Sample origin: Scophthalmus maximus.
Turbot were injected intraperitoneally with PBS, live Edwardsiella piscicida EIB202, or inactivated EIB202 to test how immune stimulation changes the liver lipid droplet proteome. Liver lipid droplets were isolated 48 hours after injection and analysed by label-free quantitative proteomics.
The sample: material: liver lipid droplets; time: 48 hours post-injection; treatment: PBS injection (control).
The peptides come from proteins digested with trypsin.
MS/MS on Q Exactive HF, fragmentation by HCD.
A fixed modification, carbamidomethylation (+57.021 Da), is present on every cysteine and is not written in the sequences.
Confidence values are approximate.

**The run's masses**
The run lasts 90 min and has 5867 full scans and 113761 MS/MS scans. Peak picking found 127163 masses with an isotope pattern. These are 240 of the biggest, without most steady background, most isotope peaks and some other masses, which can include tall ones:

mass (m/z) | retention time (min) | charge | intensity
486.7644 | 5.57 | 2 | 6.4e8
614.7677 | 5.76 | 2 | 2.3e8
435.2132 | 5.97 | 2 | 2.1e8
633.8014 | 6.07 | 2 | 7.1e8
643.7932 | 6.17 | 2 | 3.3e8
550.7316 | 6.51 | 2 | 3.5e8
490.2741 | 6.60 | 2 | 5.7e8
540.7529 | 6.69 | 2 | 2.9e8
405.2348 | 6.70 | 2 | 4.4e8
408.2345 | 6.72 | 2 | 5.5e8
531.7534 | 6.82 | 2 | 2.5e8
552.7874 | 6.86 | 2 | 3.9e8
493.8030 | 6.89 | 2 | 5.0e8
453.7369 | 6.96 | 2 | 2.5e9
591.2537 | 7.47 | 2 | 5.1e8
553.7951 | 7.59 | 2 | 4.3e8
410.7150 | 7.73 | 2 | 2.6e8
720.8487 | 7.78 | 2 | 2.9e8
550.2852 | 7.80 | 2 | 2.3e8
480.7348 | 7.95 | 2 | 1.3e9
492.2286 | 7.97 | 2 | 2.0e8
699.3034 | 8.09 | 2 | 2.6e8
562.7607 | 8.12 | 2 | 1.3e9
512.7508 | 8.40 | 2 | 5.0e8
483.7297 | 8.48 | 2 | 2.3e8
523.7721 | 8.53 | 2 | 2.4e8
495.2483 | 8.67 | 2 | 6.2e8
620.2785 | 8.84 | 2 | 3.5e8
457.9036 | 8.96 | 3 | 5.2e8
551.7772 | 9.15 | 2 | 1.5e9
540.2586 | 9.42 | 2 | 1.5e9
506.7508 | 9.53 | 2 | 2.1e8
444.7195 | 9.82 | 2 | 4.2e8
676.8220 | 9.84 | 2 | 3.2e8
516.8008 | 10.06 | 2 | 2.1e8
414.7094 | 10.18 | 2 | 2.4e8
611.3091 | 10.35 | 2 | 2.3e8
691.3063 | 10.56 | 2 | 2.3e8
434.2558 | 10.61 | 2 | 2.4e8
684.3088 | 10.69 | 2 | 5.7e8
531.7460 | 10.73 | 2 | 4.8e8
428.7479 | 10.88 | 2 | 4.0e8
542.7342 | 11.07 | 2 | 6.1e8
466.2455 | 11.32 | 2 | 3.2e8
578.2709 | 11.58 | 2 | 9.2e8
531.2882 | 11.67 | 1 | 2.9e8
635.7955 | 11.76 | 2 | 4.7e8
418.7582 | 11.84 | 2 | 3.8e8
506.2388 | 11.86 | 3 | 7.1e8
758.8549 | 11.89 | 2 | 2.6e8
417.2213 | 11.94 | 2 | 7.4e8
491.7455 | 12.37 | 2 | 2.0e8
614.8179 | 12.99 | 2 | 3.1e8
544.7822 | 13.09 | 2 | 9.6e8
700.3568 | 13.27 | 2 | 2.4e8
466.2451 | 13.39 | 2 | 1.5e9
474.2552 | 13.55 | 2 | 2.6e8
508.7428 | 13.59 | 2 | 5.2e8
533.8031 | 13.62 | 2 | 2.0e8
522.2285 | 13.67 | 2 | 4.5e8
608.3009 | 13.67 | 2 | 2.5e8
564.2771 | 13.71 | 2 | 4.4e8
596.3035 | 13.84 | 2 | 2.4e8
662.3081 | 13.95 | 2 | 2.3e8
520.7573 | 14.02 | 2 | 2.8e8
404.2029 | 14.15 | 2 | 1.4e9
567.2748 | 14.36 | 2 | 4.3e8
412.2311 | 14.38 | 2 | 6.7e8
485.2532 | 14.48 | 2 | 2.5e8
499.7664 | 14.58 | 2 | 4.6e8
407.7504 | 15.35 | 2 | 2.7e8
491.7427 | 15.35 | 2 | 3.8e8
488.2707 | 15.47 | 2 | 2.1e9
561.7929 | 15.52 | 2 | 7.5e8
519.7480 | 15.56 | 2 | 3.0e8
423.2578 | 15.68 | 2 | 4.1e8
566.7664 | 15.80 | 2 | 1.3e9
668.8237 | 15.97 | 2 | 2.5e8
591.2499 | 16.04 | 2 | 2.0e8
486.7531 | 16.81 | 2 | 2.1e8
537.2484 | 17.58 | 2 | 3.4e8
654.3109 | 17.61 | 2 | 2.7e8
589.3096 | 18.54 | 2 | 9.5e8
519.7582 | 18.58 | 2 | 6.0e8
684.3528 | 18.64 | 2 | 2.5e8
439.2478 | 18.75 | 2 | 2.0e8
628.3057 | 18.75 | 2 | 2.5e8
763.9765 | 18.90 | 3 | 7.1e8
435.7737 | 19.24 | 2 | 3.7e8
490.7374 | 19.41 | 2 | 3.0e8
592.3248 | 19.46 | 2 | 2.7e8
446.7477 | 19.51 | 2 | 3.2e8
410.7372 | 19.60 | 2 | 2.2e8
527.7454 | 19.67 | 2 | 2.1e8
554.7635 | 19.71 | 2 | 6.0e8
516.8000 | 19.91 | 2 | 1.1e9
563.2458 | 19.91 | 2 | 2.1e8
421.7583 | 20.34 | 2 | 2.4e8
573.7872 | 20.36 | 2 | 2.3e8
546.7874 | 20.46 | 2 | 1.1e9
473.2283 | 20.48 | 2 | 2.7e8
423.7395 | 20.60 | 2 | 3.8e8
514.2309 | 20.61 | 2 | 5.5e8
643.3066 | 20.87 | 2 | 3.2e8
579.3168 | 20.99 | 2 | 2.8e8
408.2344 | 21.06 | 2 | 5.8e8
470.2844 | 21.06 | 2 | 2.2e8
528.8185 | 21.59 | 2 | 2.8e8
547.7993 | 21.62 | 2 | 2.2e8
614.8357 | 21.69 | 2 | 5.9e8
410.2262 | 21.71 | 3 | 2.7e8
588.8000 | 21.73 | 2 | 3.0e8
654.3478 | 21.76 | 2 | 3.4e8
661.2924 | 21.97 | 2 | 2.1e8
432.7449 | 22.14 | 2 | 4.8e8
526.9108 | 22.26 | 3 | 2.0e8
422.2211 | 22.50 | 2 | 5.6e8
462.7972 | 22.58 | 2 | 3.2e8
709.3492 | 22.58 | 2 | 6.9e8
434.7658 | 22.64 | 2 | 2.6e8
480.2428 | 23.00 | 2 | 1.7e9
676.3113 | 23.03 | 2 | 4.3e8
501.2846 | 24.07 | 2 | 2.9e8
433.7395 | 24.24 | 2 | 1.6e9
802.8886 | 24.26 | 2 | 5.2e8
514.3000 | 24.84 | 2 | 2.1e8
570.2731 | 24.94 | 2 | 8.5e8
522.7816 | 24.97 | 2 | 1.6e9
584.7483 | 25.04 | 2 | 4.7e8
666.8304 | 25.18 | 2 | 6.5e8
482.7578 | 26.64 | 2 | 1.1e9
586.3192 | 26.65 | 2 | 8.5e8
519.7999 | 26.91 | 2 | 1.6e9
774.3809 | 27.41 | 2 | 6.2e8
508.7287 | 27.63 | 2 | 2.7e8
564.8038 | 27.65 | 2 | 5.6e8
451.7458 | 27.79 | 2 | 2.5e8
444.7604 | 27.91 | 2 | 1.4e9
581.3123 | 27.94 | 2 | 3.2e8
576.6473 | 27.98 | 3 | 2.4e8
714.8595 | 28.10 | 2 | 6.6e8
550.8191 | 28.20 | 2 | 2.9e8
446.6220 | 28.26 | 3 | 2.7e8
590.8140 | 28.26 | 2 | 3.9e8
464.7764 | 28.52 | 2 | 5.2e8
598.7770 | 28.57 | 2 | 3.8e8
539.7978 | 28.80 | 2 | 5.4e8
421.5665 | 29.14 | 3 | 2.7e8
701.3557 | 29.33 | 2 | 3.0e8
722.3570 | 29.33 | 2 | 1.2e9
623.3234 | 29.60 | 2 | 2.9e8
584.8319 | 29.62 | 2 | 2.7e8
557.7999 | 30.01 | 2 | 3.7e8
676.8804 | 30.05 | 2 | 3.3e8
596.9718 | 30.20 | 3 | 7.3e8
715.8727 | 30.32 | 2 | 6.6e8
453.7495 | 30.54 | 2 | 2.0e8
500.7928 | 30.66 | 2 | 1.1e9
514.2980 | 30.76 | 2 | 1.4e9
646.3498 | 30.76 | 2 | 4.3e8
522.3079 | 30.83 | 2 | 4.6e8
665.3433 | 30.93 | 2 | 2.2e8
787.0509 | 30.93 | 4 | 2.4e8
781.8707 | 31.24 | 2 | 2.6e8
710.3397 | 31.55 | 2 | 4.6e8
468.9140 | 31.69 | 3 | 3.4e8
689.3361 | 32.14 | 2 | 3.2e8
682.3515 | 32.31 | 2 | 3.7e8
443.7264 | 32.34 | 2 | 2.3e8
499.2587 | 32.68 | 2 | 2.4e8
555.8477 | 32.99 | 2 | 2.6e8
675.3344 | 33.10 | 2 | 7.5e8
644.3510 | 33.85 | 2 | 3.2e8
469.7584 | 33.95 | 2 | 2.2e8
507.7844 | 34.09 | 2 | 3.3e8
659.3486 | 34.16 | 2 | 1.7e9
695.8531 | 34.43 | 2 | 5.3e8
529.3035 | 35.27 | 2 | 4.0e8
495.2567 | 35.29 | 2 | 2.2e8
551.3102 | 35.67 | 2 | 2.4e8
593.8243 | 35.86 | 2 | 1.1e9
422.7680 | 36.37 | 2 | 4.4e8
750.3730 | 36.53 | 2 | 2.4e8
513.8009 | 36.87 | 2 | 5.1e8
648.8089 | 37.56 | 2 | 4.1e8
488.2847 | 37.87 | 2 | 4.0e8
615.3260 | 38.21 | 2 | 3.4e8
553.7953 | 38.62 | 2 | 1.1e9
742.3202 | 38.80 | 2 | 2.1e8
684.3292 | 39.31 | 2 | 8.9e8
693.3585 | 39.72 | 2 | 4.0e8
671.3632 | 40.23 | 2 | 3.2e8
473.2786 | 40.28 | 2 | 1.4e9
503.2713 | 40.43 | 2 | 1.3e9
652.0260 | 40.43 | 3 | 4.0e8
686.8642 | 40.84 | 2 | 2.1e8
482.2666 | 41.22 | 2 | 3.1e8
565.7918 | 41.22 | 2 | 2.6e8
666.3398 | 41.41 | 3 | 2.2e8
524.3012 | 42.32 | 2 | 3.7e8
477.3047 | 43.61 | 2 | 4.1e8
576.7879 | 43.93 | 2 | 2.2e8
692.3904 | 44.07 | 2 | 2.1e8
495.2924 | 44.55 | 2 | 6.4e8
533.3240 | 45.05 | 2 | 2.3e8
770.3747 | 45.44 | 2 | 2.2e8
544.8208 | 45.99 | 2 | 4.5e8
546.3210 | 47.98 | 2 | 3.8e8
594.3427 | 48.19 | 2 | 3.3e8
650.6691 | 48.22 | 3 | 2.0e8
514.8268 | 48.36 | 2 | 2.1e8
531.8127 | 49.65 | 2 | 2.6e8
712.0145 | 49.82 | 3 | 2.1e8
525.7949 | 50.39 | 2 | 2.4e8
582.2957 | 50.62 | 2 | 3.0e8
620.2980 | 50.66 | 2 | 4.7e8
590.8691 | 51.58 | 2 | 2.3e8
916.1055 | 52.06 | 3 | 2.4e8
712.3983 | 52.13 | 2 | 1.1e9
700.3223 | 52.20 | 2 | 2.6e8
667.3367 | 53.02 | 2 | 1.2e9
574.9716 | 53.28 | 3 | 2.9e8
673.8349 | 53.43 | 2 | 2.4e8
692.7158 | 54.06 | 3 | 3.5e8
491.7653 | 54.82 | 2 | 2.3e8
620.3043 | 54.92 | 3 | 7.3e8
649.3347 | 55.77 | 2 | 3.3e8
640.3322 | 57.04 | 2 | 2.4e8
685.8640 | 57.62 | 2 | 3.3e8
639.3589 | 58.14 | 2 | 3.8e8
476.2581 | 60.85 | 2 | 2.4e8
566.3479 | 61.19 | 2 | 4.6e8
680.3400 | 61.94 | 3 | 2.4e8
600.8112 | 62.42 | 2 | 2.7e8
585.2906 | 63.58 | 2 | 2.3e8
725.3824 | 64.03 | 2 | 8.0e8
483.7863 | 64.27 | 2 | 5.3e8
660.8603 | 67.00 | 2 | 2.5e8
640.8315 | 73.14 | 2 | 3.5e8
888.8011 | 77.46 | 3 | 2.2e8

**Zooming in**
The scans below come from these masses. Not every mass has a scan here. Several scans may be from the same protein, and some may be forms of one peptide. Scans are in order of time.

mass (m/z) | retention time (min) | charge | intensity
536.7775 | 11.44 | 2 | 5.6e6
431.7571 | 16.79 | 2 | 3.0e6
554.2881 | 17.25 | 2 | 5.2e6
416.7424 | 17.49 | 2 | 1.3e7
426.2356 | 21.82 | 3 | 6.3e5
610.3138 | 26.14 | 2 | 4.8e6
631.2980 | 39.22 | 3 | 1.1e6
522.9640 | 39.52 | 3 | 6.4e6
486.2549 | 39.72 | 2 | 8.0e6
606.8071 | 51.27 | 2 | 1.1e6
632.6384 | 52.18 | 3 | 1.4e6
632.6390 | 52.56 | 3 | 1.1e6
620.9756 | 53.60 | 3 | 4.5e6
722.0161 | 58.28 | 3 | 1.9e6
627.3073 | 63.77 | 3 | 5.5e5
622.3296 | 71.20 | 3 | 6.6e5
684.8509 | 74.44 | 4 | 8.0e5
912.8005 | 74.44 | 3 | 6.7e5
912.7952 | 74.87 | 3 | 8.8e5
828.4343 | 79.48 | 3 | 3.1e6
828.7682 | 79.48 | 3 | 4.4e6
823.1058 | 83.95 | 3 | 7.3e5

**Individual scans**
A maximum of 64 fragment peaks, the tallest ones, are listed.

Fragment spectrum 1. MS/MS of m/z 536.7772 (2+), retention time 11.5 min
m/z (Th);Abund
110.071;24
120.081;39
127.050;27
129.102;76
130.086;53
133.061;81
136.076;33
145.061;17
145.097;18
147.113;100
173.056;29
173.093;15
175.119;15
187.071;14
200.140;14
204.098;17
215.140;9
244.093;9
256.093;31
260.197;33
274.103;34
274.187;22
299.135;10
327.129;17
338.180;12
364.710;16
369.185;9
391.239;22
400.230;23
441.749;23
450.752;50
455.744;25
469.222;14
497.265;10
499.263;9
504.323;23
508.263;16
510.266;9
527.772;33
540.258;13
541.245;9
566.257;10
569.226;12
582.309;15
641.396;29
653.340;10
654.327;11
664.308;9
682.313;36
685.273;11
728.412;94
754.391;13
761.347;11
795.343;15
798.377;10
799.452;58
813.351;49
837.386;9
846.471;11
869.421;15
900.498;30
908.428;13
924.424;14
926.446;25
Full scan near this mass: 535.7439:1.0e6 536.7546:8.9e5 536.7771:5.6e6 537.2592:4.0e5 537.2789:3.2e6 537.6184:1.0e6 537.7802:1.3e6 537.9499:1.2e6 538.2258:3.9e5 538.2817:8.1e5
Peptide matches:
1) GDTASHLMIK [99%]
Labelled peaks: imm(H) = 110.071, y1-H2O = 129.102, y1-NH3 = 130.086, a2 = 145.061, internal TA-CO = 145.097, y1 = 147.113, b2 = 173.056, internal TA = 173.093, b3-H2O = 256.093, y2 = 260.197, b3 = 274.103, b4-H2O = 327.129, internal SHL = 338.180, y6++ = 364.710, y3 = 391.239, y7++ = 400.230, y8-H2O++ = 441.749, y8++ = 450.752, internal SHLM = 469.222, y9-H2O++ = 499.263, y4 = 504.323, y9++ = 508.263, prec-H2O++ = 527.772, b6 = 569.226, b7-H2O = 664.308, b7 = 682.313, y6 = 728.412, b8-H2O = 795.343, y7 = 799.452, b8 = 813.351, y8 = 900.498, b9-H2O = 908.428, b9 = 926.446

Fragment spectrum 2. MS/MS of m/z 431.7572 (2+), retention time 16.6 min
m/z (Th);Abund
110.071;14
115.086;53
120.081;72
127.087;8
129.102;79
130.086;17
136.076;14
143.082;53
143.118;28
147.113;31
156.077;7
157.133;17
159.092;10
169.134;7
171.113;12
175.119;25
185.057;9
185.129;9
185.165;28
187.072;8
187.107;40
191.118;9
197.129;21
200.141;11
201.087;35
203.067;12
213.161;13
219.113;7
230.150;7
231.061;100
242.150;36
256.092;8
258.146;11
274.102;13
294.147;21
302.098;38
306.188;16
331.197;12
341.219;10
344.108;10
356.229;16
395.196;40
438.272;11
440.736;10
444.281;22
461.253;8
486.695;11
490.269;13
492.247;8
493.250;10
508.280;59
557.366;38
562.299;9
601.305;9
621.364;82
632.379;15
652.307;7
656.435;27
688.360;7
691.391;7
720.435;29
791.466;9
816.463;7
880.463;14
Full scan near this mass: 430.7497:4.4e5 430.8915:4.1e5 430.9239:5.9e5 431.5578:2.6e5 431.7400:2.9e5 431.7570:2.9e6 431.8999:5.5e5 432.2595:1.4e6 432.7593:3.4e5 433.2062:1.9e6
Peptide matches:
1) AAVLLTM(ox)K [99%]
Labelled peaks: a2 = 115.086, y1-H2O = 129.102, y1-NH3 = 130.086, b2 = 143.082, y1 = 147.113, y2-CH4SO = 230.150, b3 = 242.150, y2 = 294.147, y3-CH4SO = 331.197, y3 = 395.196, y4-CH4SO = 444.281, y4-H2O = 490.269, y4 = 508.280, y5-CH4SO = 557.366, y5 = 621.364, y6-CH4SO = 656.435, y6 = 720.435, y7 = 791.466

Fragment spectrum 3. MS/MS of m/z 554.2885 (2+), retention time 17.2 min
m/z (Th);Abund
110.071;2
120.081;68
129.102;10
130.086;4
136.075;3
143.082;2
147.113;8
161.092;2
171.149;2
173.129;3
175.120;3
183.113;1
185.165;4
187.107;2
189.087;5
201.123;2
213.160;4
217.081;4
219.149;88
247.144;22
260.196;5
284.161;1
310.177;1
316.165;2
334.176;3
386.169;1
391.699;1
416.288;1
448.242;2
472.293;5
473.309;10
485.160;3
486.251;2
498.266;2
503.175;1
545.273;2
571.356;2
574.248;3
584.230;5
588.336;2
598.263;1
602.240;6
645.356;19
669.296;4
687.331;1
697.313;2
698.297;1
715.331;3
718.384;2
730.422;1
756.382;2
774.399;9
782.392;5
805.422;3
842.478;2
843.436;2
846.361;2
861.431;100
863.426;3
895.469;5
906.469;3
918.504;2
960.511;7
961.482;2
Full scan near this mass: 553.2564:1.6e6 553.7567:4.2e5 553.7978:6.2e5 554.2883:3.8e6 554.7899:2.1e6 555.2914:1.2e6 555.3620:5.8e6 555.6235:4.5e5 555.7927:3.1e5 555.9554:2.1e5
Peptide matches:
1) FVSEGDGGVIK [99%]
Labelled peaks: imm(F) = 120.081, y1-H2O = 129.102, y1-NH3 = 130.086, y1 = 147.113, internal VI-CO = 185.165, internal VS = 187.107, internal SE-CO = 189.087, internal VI = 213.160, internal SE = 217.081, a2 = 219.149, b2 = 247.144, y2 = 260.196, b3-H2O = 316.165, b3 = 334.176, y4 = 416.288, y5 = 473.309, y6 = 588.336, y7 = 645.356, y8-H2O = 756.382, y8 = 774.399, y9 = 861.431

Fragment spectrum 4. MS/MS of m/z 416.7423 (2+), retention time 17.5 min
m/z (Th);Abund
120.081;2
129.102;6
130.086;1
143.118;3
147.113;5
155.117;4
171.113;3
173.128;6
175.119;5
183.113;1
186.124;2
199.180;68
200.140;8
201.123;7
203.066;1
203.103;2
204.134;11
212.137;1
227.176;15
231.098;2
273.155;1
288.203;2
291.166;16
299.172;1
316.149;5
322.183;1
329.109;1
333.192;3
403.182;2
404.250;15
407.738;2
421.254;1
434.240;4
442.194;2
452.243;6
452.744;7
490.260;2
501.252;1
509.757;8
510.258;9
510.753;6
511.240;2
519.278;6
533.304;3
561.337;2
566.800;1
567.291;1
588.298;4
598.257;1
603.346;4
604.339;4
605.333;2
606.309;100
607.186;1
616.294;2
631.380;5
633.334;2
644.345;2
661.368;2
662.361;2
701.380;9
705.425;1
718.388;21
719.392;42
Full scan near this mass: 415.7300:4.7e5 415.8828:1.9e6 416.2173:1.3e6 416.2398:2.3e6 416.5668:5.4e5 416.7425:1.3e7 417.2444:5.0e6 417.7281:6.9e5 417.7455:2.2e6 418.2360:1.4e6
Peptide matches:
1) LLSDLSGK [99%]
Labelled peaks: y1-H2O = 129.102, y1-NH3 = 130.086, y1 = 147.113, internal LS-CO = 173.128, internal LS-H2O = 183.113, y2-H2O = 186.124, a2 = 199.180, internal LS = 201.123, internal SD = 203.066, y2 = 204.134, b2 = 227.176, y3-H2O = 273.155, y3 = 291.166, internal LSD = 316.149, internal SDLS = 403.182, y4 = 404.250, prec-H2O++ = 407.738, y5 = 519.278, y6-H2O = 588.298, y6 = 606.309, y7-H2O = 701.380, y7 = 719.392

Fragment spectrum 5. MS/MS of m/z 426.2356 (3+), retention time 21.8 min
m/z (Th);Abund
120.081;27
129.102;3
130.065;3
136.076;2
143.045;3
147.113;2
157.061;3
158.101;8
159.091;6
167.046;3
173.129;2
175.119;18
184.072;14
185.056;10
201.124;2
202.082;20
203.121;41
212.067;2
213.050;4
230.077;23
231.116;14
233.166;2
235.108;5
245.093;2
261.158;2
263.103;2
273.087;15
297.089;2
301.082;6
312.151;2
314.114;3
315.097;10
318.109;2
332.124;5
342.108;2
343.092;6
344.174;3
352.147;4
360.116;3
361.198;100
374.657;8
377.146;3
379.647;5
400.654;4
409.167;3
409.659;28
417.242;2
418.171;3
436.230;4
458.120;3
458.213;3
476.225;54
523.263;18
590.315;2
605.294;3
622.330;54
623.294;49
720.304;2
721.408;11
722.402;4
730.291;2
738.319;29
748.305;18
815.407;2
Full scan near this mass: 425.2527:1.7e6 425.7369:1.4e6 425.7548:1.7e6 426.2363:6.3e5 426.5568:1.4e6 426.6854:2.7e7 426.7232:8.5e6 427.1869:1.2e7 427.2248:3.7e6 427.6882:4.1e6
Peptide matches: no confident match

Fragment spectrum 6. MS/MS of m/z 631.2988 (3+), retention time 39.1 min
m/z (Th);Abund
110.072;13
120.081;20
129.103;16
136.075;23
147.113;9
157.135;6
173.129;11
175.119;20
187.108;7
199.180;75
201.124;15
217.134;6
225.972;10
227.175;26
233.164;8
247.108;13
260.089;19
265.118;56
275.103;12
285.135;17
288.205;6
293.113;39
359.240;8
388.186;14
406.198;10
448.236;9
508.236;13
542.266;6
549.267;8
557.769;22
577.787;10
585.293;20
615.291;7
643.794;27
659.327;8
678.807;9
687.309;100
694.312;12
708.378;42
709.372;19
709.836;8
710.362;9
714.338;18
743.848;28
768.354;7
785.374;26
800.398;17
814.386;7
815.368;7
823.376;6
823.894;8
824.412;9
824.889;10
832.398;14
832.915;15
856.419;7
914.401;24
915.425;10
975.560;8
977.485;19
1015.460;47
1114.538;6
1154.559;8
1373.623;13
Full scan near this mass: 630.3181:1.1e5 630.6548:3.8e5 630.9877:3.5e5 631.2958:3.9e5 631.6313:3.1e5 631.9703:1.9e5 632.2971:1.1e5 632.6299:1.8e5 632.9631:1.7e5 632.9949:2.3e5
Peptide matches:
1) EYLISGDVTEAEHCLR [99%]
Labelled peaks: imm(H) = 110.072, imm(Y) = 136.075, internal IS-CO = 173.129, y1 = 175.119, internal LI-CO = 199.180, internal IS = 201.124, internal LI = 227.175, internal SGD = 260.089, a2 = 265.118, b2-H2O = 275.103, y2 = 288.205, b2 = 293.113, b3-H2O = 388.186, b3 = 406.198, y3 = 448.236, y8++ = 508.236, y9++ = 557.769, y4 = 585.293, y10++ = 615.291, y11++ = 643.794, y12-NH3++ = 678.807, y12++ = 687.309, y5 = 714.338, y13++ = 743.848, y6-NH3 = 768.354, y6 = 785.374, y14++ = 800.398, y8 = 1015.460, y9 = 1114.538, y12 = 1373.623

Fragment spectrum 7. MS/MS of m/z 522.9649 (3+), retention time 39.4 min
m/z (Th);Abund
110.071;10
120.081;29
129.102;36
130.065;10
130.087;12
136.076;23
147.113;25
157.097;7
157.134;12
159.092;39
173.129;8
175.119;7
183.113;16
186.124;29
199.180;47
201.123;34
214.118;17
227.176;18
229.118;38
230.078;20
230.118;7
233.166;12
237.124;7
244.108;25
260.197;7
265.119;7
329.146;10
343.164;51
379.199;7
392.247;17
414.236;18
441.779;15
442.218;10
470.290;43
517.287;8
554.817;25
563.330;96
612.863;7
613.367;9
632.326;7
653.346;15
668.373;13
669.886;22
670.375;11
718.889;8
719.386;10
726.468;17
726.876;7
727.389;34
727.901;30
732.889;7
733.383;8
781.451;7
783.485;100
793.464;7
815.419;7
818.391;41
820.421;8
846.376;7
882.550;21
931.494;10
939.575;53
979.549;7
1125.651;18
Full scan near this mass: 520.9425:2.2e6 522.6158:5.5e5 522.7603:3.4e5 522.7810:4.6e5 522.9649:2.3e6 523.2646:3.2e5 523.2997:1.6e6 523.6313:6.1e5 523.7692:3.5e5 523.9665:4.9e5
Peptide matches:
1) LDNVWGVGGGLRPVK [99%]
Labelled peaks: y1-H2O = 129.102, y1-NH3 = 130.087, y1 = 147.113, internal GV = 157.097, imm(W) = 159.092, internal NV-CO = 186.124, a2 = 201.123, internal NV = 214.118, b2 = 229.118, internal DN = 230.078, internal WG = 244.108, internal DNV = 329.146, b3 = 343.164, y8++ = 392.247, y9++ = 441.779, y10++ = 470.290, prec-NH3+++ = 517.287, y11-NH3++ = 554.817, y11++ = 563.330, y12++ = 612.863, y12++ 13C = 613.367, y13++ = 669.886, y14-NH3++ = 718.889, y14-NH3++ 13C = 719.386, y7 = 726.468, y14++ = 727.389, y8 = 783.485, y9 = 882.550, y10 = 939.575, y11 = 1125.651

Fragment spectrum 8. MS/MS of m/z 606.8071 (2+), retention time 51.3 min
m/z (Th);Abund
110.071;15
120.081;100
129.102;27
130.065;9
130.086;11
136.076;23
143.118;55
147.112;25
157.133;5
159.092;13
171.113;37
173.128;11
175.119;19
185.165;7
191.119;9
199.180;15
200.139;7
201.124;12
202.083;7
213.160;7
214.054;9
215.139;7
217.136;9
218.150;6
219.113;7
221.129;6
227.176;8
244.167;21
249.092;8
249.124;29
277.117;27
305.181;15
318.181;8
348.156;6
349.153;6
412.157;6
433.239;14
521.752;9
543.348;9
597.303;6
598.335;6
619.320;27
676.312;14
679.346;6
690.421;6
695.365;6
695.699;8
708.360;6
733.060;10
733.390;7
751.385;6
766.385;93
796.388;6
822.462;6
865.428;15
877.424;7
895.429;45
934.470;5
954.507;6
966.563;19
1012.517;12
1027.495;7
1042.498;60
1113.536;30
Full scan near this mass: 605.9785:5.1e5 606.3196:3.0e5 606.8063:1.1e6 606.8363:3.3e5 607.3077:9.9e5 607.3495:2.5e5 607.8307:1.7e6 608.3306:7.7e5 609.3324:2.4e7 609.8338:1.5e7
Peptide matches:
1) VAFEFWQSAK [99%]
Labelled peaks: imm(F) = 120.081, y1-H2O = 129.102, y1-NH3 = 130.086, a2 = 143.118, y1 = 147.112, imm(W) = 159.092, b2 = 171.113, internal AF-CO = 191.119, y2-H2O = 200.139, y2-NH3 = 201.124, y2 = 218.150, internal AF = 219.113, internal FE-CO = 249.124, internal FE = 277.117, y3 = 305.181, b3 = 318.181, internal AFE = 348.156, y4 = 433.239, y8++ = 521.752, y5 = 619.320, y6 = 766.385, y7-H2O = 877.424, y7 = 895.429, y8 = 1042.498, y9 = 1113.536

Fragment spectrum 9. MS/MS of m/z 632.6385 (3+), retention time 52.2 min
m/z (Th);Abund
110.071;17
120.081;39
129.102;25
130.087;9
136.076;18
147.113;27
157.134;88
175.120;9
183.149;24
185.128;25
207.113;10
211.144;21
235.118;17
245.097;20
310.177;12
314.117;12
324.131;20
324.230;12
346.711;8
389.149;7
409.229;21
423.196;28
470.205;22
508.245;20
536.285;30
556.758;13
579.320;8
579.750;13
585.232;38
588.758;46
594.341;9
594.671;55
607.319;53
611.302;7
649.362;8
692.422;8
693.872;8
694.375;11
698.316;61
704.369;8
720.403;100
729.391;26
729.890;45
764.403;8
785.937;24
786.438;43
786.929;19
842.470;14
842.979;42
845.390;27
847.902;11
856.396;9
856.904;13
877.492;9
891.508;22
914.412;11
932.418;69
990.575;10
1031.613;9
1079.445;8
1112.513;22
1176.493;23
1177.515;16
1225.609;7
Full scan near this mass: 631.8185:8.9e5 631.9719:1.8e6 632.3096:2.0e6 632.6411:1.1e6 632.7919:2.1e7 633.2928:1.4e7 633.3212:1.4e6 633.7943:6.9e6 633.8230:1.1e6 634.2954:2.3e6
Peptide matches:
1) AIADHVLPM(ox)SFLDCYK [99%]
Labelled peaks: imm(H) = 110.071, imm(F) = 120.081, y1-H2O = 129.102, y1-NH3 = 130.087, imm(Y) = 136.076, y1 = 147.113, a2 = 157.134, internal LP-CO = 183.149, b2 = 185.128, internal LP = 211.144, internal PM(ox) = 245.097, y2 = 310.177, internal ADH = 324.131, internal LDC = 389.149, b8++ = 409.229, y6++ = 423.196, y3 = 470.205, b5 = 508.245, y9-CH4SO++ = 556.758, a6 = 579.320, y9-H2O++ = 579.750, y4 = 585.232, y9++ = 588.758, b6 = 607.319, prec-CH4SO+++ = 611.302, y5 = 698.316, b7 = 720.403, y6 = 845.390, y14++ = 856.396, y14++ 13C = 856.904, y7-H2O = 914.412, y7 = 932.418, y8 = 1079.445, y9-CH4SO = 1112.513, y9 = 1176.493

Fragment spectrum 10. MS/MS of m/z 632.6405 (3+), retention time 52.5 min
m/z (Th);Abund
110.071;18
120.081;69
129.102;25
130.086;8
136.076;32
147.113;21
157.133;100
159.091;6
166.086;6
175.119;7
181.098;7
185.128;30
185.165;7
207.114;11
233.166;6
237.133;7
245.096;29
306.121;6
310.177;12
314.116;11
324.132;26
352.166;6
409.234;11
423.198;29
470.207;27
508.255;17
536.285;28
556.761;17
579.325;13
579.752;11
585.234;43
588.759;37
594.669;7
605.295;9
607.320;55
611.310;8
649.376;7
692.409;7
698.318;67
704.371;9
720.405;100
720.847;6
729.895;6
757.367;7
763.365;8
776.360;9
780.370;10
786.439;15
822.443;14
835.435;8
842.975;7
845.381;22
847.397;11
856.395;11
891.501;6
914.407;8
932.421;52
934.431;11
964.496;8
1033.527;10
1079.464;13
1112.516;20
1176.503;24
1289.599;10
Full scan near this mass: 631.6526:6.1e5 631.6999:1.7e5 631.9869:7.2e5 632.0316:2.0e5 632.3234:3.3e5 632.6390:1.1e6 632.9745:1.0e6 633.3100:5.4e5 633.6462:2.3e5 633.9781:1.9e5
Same precursor as scan 9 and at about the same time. Recurring here: scan 9's y5, y6, y6++, y7, y8, y9, y9++ and y14++.
Peptide matches:
1) AIADHVLPM(ox)SFLDCYK [99%]
Labelled peaks: imm(H) = 110.071, imm(F) = 120.081, y1-H2O = 129.102, y1-NH3 = 130.086, imm(Y) = 136.076, y1 = 147.113, a2 = 157.133, b2 = 185.128, internal HV = 237.133, internal PM(ox) = 245.096, y2 = 310.177, internal ADH = 324.132, b8++ = 409.234, y6++ = 423.198, y3 = 470.207, b5 = 508.255, y9-CH4SO++ = 556.761, a6 = 579.325, y9-H2O++ = 579.752, y4 = 585.234, y9++ = 588.759, b6 = 607.320, prec-CH4SO+++ = 611.310, a7 = 692.409, y5 = 698.318, b7 = 720.405, y12++ = 763.365, y6 = 845.381, y14-H2O++ = 847.397, y14++ = 856.395, y7-H2O = 914.407, y7 = 932.421, b9 = 964.496, b10-H2O = 1033.527, y8 = 1079.464, y9-CH4SO = 1112.516, y9 = 1176.503, y10 = 1289.599

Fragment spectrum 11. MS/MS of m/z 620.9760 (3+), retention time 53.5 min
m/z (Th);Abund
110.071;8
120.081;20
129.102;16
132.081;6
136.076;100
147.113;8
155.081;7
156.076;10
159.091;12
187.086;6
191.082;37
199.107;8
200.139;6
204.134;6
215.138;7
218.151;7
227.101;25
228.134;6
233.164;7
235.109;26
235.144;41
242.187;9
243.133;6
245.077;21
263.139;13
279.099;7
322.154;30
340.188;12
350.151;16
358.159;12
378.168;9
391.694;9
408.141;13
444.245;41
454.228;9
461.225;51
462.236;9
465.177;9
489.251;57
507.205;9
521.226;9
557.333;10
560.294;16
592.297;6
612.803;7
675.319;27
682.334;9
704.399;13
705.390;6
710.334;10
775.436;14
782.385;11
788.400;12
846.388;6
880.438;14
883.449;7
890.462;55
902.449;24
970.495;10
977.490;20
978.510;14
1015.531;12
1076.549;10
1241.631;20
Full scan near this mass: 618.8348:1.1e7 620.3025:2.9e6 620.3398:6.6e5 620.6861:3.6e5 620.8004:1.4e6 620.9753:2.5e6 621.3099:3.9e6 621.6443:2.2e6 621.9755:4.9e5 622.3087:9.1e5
Peptide matches:
1) VYDELPEINLDVPHAH [99%]
Labelled peaks: imm(H) = 110.071, imm(Y) = 136.076, y1 = 156.076, a2 = 235.144, b2 = 263.139, internal ELP = 340.188, internal DEL = 358.159, b3 = 378.168, internal YDE = 408.141, internal PEIN = 454.228, y4 = 461.225, b4 = 507.205, internal YDEL = 521.226, y5 = 560.294, y11-NH3++ = 612.803, y6 = 675.319, y7 = 788.400, b7 = 846.388, y8 = 902.449, y9 = 1015.531, y11 = 1241.631

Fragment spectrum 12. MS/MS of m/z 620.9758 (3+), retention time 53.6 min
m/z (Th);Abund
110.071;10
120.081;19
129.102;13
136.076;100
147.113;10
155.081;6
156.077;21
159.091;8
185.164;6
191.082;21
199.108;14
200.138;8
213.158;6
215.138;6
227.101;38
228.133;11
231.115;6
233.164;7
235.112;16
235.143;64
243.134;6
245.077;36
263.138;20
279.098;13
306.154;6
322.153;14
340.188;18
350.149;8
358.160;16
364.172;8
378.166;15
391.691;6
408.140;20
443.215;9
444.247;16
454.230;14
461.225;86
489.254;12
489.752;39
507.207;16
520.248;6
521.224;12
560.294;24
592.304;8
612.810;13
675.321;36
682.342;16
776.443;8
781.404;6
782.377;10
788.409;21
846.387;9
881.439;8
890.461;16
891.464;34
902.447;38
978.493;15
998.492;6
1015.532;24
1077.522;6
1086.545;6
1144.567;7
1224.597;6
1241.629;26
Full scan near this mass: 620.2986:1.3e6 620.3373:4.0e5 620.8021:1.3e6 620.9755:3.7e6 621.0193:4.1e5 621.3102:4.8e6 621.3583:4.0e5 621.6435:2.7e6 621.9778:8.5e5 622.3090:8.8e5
Same precursor as scan 11 and at about the same time. Recurring here: that scan's y1, y4, y5, y6, y7, y8, y9 and y11.
Peptide matches:
1) VYDELPEINLDVPHAH [99%]
Labelled peaks: imm(H) = 110.071, imm(Y) = 136.076, y1 = 156.077, internal PE-CO = 199.108, internal IN-CO = 200.138, internal EL-CO = 215.138, internal PE = 227.101, internal IN = 228.133, y4++ = 231.115, a2 = 235.143, internal EL = 243.134, internal DE = 245.077, b2 = 263.138, internal YD = 279.098, internal PHA = 306.154, internal ELP = 340.188, internal DEL = 358.160, y3 = 364.172, b3 = 378.166, internal YDE = 408.140, y8-NH3++ = 443.215, internal PEIN = 454.230, y4 = 461.225, b4 = 507.207, internal YDEL = 521.224, y5 = 560.294, y11-NH3++ = 612.810, y6 = 675.321, internal PEINLD = 682.342, y7 = 788.409, b7 = 846.387, y8 = 902.447, y9 = 1015.532, y10 = 1144.567, y11-NH3 = 1224.597, y11 = 1241.629

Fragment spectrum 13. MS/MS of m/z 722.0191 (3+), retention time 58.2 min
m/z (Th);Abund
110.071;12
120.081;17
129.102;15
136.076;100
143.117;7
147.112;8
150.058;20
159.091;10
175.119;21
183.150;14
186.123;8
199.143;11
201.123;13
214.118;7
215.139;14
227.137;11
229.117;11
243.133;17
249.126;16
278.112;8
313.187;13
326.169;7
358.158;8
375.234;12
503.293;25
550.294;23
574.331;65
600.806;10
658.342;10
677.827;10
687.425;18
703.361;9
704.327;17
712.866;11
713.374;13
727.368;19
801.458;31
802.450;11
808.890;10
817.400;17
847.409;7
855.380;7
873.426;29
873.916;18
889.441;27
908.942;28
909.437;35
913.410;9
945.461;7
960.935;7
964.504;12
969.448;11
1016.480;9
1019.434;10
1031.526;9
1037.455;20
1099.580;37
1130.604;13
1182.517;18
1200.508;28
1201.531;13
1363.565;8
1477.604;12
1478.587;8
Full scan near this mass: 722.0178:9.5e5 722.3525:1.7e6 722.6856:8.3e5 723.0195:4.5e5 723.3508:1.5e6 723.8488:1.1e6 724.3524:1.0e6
Peptide matches:
1) DLEVPHFHHELVYEAVVM [99%]
Labelled peaks: imm(H) = 110.071, imm(F) = 120.081, imm(Y) = 136.076, y1 = 150.058, a2 = 201.123, b2 = 229.117, y2 = 249.126, internal EVP = 326.169, b3 = 358.158, b11++ = 677.827, b12++ = 727.368, b13++ = 808.890, b14++ = 873.426, b15++ = 908.942, b15++ 13C = 909.437

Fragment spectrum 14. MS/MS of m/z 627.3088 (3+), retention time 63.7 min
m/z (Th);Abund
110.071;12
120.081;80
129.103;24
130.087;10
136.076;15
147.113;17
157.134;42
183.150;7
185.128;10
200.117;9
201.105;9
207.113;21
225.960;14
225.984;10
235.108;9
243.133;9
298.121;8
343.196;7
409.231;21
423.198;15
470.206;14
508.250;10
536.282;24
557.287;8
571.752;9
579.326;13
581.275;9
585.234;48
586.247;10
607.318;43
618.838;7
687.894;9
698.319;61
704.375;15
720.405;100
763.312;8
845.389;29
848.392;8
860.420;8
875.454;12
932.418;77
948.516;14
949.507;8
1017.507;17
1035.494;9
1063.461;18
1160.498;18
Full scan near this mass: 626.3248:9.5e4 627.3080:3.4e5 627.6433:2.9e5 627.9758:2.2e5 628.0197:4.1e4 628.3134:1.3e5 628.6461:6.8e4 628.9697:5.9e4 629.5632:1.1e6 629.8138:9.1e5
Against scan 9, the neutral mass is about 15.99 Da lighter. The peaks in common include that scan's b8++, y1, y3, y4, y5, y6, y6++ and y7. Shifted by that mass, divided by the ion's charge: scan 9's y8 to 1063.461, y9 to 1160.498, y14++ to 848.392.
Peptide matches:
1) AIADHVLPMSFLDCYK [99%]
Labelled peaks: imm(H) = 110.071, imm(F) = 120.081, y1-H2O = 129.103, y1-NH3 = 130.087, imm(Y) = 136.076, y1 = 147.113, a2 = 157.134, b2 = 185.128, internal SF-CO = 207.113, internal SF = 235.108, b8++ = 409.231, y6++ = 423.198, y3 = 470.206, b5 = 508.250, y9-H2O++ = 571.752, a6 = 579.326, y4 = 585.234, b6 = 607.318, y5 = 698.319, b7 = 720.405, y6 = 845.389, y14++ = 848.392, y7 = 932.418, b10-H2O = 1017.507, y8 = 1063.461, y9 = 1160.498

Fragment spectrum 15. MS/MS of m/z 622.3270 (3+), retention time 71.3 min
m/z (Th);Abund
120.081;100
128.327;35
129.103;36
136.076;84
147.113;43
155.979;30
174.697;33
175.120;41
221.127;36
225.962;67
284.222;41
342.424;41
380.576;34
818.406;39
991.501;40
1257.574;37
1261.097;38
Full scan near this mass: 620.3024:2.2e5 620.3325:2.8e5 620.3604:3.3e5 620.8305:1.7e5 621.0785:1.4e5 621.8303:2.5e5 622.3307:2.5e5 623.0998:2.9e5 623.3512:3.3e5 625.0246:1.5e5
Peptide matches: unknown

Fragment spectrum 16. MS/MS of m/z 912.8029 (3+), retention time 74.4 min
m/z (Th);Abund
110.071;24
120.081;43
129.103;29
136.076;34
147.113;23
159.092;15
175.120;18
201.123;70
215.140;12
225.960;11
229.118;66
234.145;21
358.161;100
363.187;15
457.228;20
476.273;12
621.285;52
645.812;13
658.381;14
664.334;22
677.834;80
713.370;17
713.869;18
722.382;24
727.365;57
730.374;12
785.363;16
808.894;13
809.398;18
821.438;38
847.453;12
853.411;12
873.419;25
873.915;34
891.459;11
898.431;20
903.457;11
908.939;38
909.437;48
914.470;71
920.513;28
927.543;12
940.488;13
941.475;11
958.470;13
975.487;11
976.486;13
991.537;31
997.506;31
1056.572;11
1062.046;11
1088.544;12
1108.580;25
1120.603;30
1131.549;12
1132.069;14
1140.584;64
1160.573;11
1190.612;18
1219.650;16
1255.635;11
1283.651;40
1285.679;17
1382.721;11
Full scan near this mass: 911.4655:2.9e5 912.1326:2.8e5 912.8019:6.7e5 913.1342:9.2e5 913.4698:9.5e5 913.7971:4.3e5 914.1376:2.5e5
Against scan 13, this peptide measures about 572.35 Da heavier. Recurring here: that scan's b2, b3, b11++, b12++, b13++, b14++ and b15++.
Peptide matches:
1) DLEVPHFHHELVYEAVVM(ox)VLESK [90%]
Labelled peaks: imm(H) = 110.071, imm(F) = 120.081, y1-H2O = 129.103, imm(Y) = 136.076, y1 = 147.113, a2 = 201.123, b2 = 229.118, y2 = 234.145, b3 = 358.161, y3 = 363.187, b4 = 457.228, y4 = 476.273, b10++ = 621.285, y6-CH4SO = 658.381, b11++ = 677.834, y6 = 722.382, b12++ = 727.365, b13++ = 808.894, b13++ 13C = 809.398, y7 = 821.438, b14++ = 873.419, b14++ 13C = 873.915, prec-CH4SO+++ = 891.459, b15++ = 908.939, b15++ 13C = 909.437, y8 = 920.513, y16-NH3++ = 941.475, b16++ = 958.470, y9 = 991.537, y19-CH4SO++ = 1108.580, y10 = 1120.603, y19-NH3++ = 1132.069, y19++ = 1140.584, y11-CH4SO = 1219.650, y11 = 1283.651, y12 = 1382.721

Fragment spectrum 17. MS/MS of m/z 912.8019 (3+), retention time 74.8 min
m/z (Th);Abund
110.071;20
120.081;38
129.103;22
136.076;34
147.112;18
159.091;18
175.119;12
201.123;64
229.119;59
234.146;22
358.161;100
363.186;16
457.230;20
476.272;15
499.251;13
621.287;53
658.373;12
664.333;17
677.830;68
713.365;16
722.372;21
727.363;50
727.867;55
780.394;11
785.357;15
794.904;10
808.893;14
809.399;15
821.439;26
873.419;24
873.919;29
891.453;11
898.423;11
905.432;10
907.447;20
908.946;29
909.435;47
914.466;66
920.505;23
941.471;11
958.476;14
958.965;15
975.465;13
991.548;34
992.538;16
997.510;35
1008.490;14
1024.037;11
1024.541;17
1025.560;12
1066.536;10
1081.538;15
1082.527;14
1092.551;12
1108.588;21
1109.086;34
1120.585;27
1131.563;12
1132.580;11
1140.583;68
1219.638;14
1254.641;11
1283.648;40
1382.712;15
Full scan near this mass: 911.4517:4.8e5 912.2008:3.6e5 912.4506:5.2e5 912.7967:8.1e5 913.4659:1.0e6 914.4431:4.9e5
The same precursor as scan 16 and at about the same time. The peaks in common include scan 16's y6, y7, y8, y9, y10, y11, y12 and y19++.
Peptide matches:
1) DLEVPHFHHELVYEAVVM(ox)VLESK [90%]
Labelled peaks: imm(H) = 110.071, imm(F) = 120.081, y1-H2O = 129.103, imm(Y) = 136.076, y1 = 147.112, a2 = 201.123, b2 = 229.119, y2 = 234.146, b3 = 358.161, y3 = 363.186, b4 = 457.230, y4 = 476.272, b10++ = 621.287, y6-CH4SO = 658.373, b11++ = 677.830, y6 = 722.372, b12++ = 727.363, b12++ 13C = 727.867, b13++ = 808.893, b13++ 13C = 809.399, y7 = 821.439, b14++ = 873.419, b14++ 13C = 873.919, b15++ = 908.946, y8 = 920.505, y16-NH3++ = 941.471, b16++ = 958.476, b8 = 975.465, y9 = 991.548, b18++ = 1081.538, y10 = 1120.585, y19-H2O++ = 1131.563, y19++ = 1140.583, y21++ = 1254.641, y11 = 1283.648, y12 = 1382.712

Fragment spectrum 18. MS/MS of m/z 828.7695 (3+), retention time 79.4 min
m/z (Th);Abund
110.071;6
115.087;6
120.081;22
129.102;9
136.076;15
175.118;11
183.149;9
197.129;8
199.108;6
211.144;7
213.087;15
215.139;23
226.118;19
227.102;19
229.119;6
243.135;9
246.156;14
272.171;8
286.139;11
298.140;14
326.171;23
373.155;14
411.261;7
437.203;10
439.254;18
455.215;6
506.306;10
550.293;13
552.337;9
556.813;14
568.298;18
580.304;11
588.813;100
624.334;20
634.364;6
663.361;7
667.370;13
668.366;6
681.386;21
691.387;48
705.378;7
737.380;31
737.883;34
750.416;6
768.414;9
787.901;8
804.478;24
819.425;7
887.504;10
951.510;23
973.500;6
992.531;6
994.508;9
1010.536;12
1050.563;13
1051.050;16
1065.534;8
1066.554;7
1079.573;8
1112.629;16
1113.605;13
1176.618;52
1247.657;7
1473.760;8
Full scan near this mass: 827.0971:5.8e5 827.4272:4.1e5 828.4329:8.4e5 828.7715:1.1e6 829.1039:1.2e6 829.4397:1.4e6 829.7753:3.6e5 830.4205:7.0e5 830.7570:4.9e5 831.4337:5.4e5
Peptide matches:
1) ELPDLILDTPEAPQM(ox)LGQFIAR via the M+1 peak [99%]
Labelled peaks: imm(F) = 120.081, y1 = 175.118, internal LP-CO = 183.149, internal TP = 199.108, internal LP = 211.144, internal PD = 213.087, a2 = 215.139, internal PQ = 226.118, internal PE = 227.102, internal DL = 229.119, b2 = 243.135, y2 = 246.156, internal PEA = 298.140, internal LPD = 326.171, internal PQM(ox) = 373.155, b4-H2O = 437.203, internal LPDL = 439.254, b4 = 455.215, y4 = 506.306, b5-H2O = 550.293, internal PDLIL = 552.337, y10-CH4SO++ = 556.813, b5 = 568.298, y10-NH3++ = 580.304, y10++ = 588.813, y11++ = 624.334, y5 = 634.364, b6-H2O = 663.361, internal PDLILD = 667.370, b6 = 681.386, y6 = 691.387, y13-CH4SO++ = 705.378, y13++ = 737.380, y13++ 13C = 737.883, y14++ = 787.901, y7 = 804.478, y8 = 951.510, b9-H2O = 992.531, b9 = 1010.536, y9 = 1079.573, y10-CH4SO = 1112.629, y10 = 1176.618, y11 = 1247.657, y13 = 1473.760

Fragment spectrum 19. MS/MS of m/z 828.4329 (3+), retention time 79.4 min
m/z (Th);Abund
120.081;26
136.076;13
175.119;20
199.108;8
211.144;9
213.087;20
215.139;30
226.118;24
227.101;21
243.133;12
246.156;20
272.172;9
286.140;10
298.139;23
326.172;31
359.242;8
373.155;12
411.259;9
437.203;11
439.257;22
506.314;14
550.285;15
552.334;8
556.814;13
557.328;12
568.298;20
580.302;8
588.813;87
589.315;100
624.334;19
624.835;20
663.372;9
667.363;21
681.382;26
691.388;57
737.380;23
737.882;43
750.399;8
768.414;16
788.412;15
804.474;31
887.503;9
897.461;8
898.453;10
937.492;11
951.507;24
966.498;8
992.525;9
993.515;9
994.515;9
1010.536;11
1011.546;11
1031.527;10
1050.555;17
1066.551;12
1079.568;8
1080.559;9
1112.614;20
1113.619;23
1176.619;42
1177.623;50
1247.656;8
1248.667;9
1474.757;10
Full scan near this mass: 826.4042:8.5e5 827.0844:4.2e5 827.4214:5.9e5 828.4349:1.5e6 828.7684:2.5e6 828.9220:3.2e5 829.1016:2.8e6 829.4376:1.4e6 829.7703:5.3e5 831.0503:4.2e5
Peptide matches:
1) ELPDLILDTPEAPQM(ox)LGQFIAR [99%]
Labelled peaks: imm(F) = 120.081, y1 = 175.119, internal TP = 199.108, internal LP = 211.144, internal PD = 213.087, a2 = 215.139, internal PQ = 226.118, internal PE = 227.101, b2 = 243.133, y2 = 246.156, internal PEA = 298.139, internal LPD = 326.172, y3 = 359.242, internal PQM(ox) = 373.155, b4-H2O = 437.203, internal LPDL = 439.257, b5-H2O = 550.285, y10-CH4SO++ = 556.814, b5 = 568.298, y10-NH3++ = 580.302, y10++ = 588.813, y10++ 13C = 589.315, y11++ = 624.334, y11++ 13C = 624.835, b6-H2O = 663.372, internal PDLILD = 667.363, b6 = 681.382, y6 = 691.388, y13++ = 737.380, y7 = 804.474, y8 = 951.507, b9-H2O = 992.525, b9 = 1010.536, b9 13C = 1011.546, y9 = 1079.568, y10-CH4SO = 1112.614, y10-CH4SO 13C = 1113.619, y10 = 1176.619, y21++ = 1177.623, y11 = 1247.656, y11 13C = 1248.667

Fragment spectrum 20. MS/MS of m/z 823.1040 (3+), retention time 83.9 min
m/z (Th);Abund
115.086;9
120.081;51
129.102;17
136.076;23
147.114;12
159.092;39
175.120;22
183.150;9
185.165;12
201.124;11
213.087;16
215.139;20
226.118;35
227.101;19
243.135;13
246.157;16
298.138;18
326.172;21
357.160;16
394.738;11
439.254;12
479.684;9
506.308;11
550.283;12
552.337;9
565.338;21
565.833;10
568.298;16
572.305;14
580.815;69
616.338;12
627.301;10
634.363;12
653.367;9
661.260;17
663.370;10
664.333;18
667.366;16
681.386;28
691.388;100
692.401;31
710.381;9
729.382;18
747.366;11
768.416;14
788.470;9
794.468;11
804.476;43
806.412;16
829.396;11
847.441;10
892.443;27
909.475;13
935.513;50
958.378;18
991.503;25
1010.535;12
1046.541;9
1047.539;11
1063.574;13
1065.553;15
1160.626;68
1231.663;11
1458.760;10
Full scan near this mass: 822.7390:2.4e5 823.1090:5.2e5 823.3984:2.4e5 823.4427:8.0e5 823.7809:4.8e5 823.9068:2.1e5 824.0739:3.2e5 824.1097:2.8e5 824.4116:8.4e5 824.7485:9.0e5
Against scan 19, the neutral mass is about 15.99 Da lighter. Recurring here: scan 19's b2, b5, b6, b9, y1, y2, y6 and y7. Moved by the same mass, divided by the ion's charge: that scan's y8 to 935.513, y9 to 1063.574, y10 to 1160.626, y10++ to 580.815, y11 to 1231.663.
Peptide matches:
1) ELPDLILDTPEAPQMLGQFIAR [99%]
Labelled peaks: imm(F) = 120.081, y1 = 175.120, internal PD = 213.087, a2 = 215.139, internal PQ = 226.118, internal PE = 227.101, b2 = 243.135, y2 = 246.157, internal PEA = 298.138, internal LPD = 326.172, internal PQM = 357.160, internal LPDL = 439.254, y4 = 506.308, b5-H2O = 550.283, internal PDLIL = 552.337, b5 = 568.298, y10-NH3++ = 572.305, y10++ = 580.815, y11++ = 616.338, y5 = 634.363, b6-H2O = 663.370, internal PDLILD = 667.366, b6 = 681.386, y6 = 691.388, y13++ = 729.382, b7 = 794.468, y7 = 804.476, y8 = 935.513, b9 = 1010.535, y9-NH3 = 1046.541, y9-NH3 13C = 1047.539, y9 = 1063.574, y10 = 1160.626, y11 = 1231.663

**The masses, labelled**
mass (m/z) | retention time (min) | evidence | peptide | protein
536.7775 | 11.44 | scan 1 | GDTASHLMIK | pdcd4a
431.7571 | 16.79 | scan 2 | AAVLLTM(ox)K | pdcd4a
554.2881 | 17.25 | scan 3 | FVSEGDGGVIK | pdcd4a
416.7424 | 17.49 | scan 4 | LLSDLSGK | pdcd4a
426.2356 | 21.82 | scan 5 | unlabelled | -
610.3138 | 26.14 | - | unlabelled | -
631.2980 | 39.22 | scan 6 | EYLISGDVTEAEHCLR | pdcd4a
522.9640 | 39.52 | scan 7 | LDNVWGVGGGLRPVK | pdcd4a
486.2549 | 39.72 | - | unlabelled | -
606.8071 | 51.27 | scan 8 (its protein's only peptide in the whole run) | VAFEFWQSAK | Macoilin (A0A2U9CJK5) (rests on one peptide)
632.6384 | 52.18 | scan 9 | AIADHVLPM(ox)SFLDCYK | pdcd4a
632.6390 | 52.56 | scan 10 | AIADHVLPM(ox)SFLDCYK | pdcd4a
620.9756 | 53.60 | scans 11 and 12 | VYDELPEINLDVPHAH | pdcd4a
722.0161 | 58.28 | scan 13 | DLEVPHFHHELVYEAVVM | pdcd4a
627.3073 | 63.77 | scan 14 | AIADHVLPMSFLDCYK | pdcd4a
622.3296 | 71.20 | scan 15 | unlabelled | -
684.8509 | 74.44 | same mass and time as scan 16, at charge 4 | DLEVPHFHHELVYEAVVM(ox)VLESK | pdcd4a
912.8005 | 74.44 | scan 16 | DLEVPHFHHELVYEAVVM(ox)VLESK | pdcd4a
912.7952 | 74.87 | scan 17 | DLEVPHFHHELVYEAVVM(ox)VLESK | pdcd4a
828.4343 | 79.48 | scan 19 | ELPDLILDTPEAPQM(ox)LGQFIAR | pdcd4a
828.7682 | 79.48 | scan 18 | ELPDLILDTPEAPQM(ox)LGQFIAR via the M+1 peak | pdcd4a
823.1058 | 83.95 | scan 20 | ELPDLILDTPEAPQMLGQFIAR | pdcd4a

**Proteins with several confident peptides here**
- Scans 1, 2, 3, 4, 6, 7, 9, 10, 11, 12, 13, 14, 16, 17, 18, 19 and 20: 11 peptides of Programmed cell death protein 4 (pdcd4a, A0A2U9BN35). These scans cover residues 224-231, 248-285, 300-307, 313-327, 339-387, 410-425 and 457-467 of its 468 residues.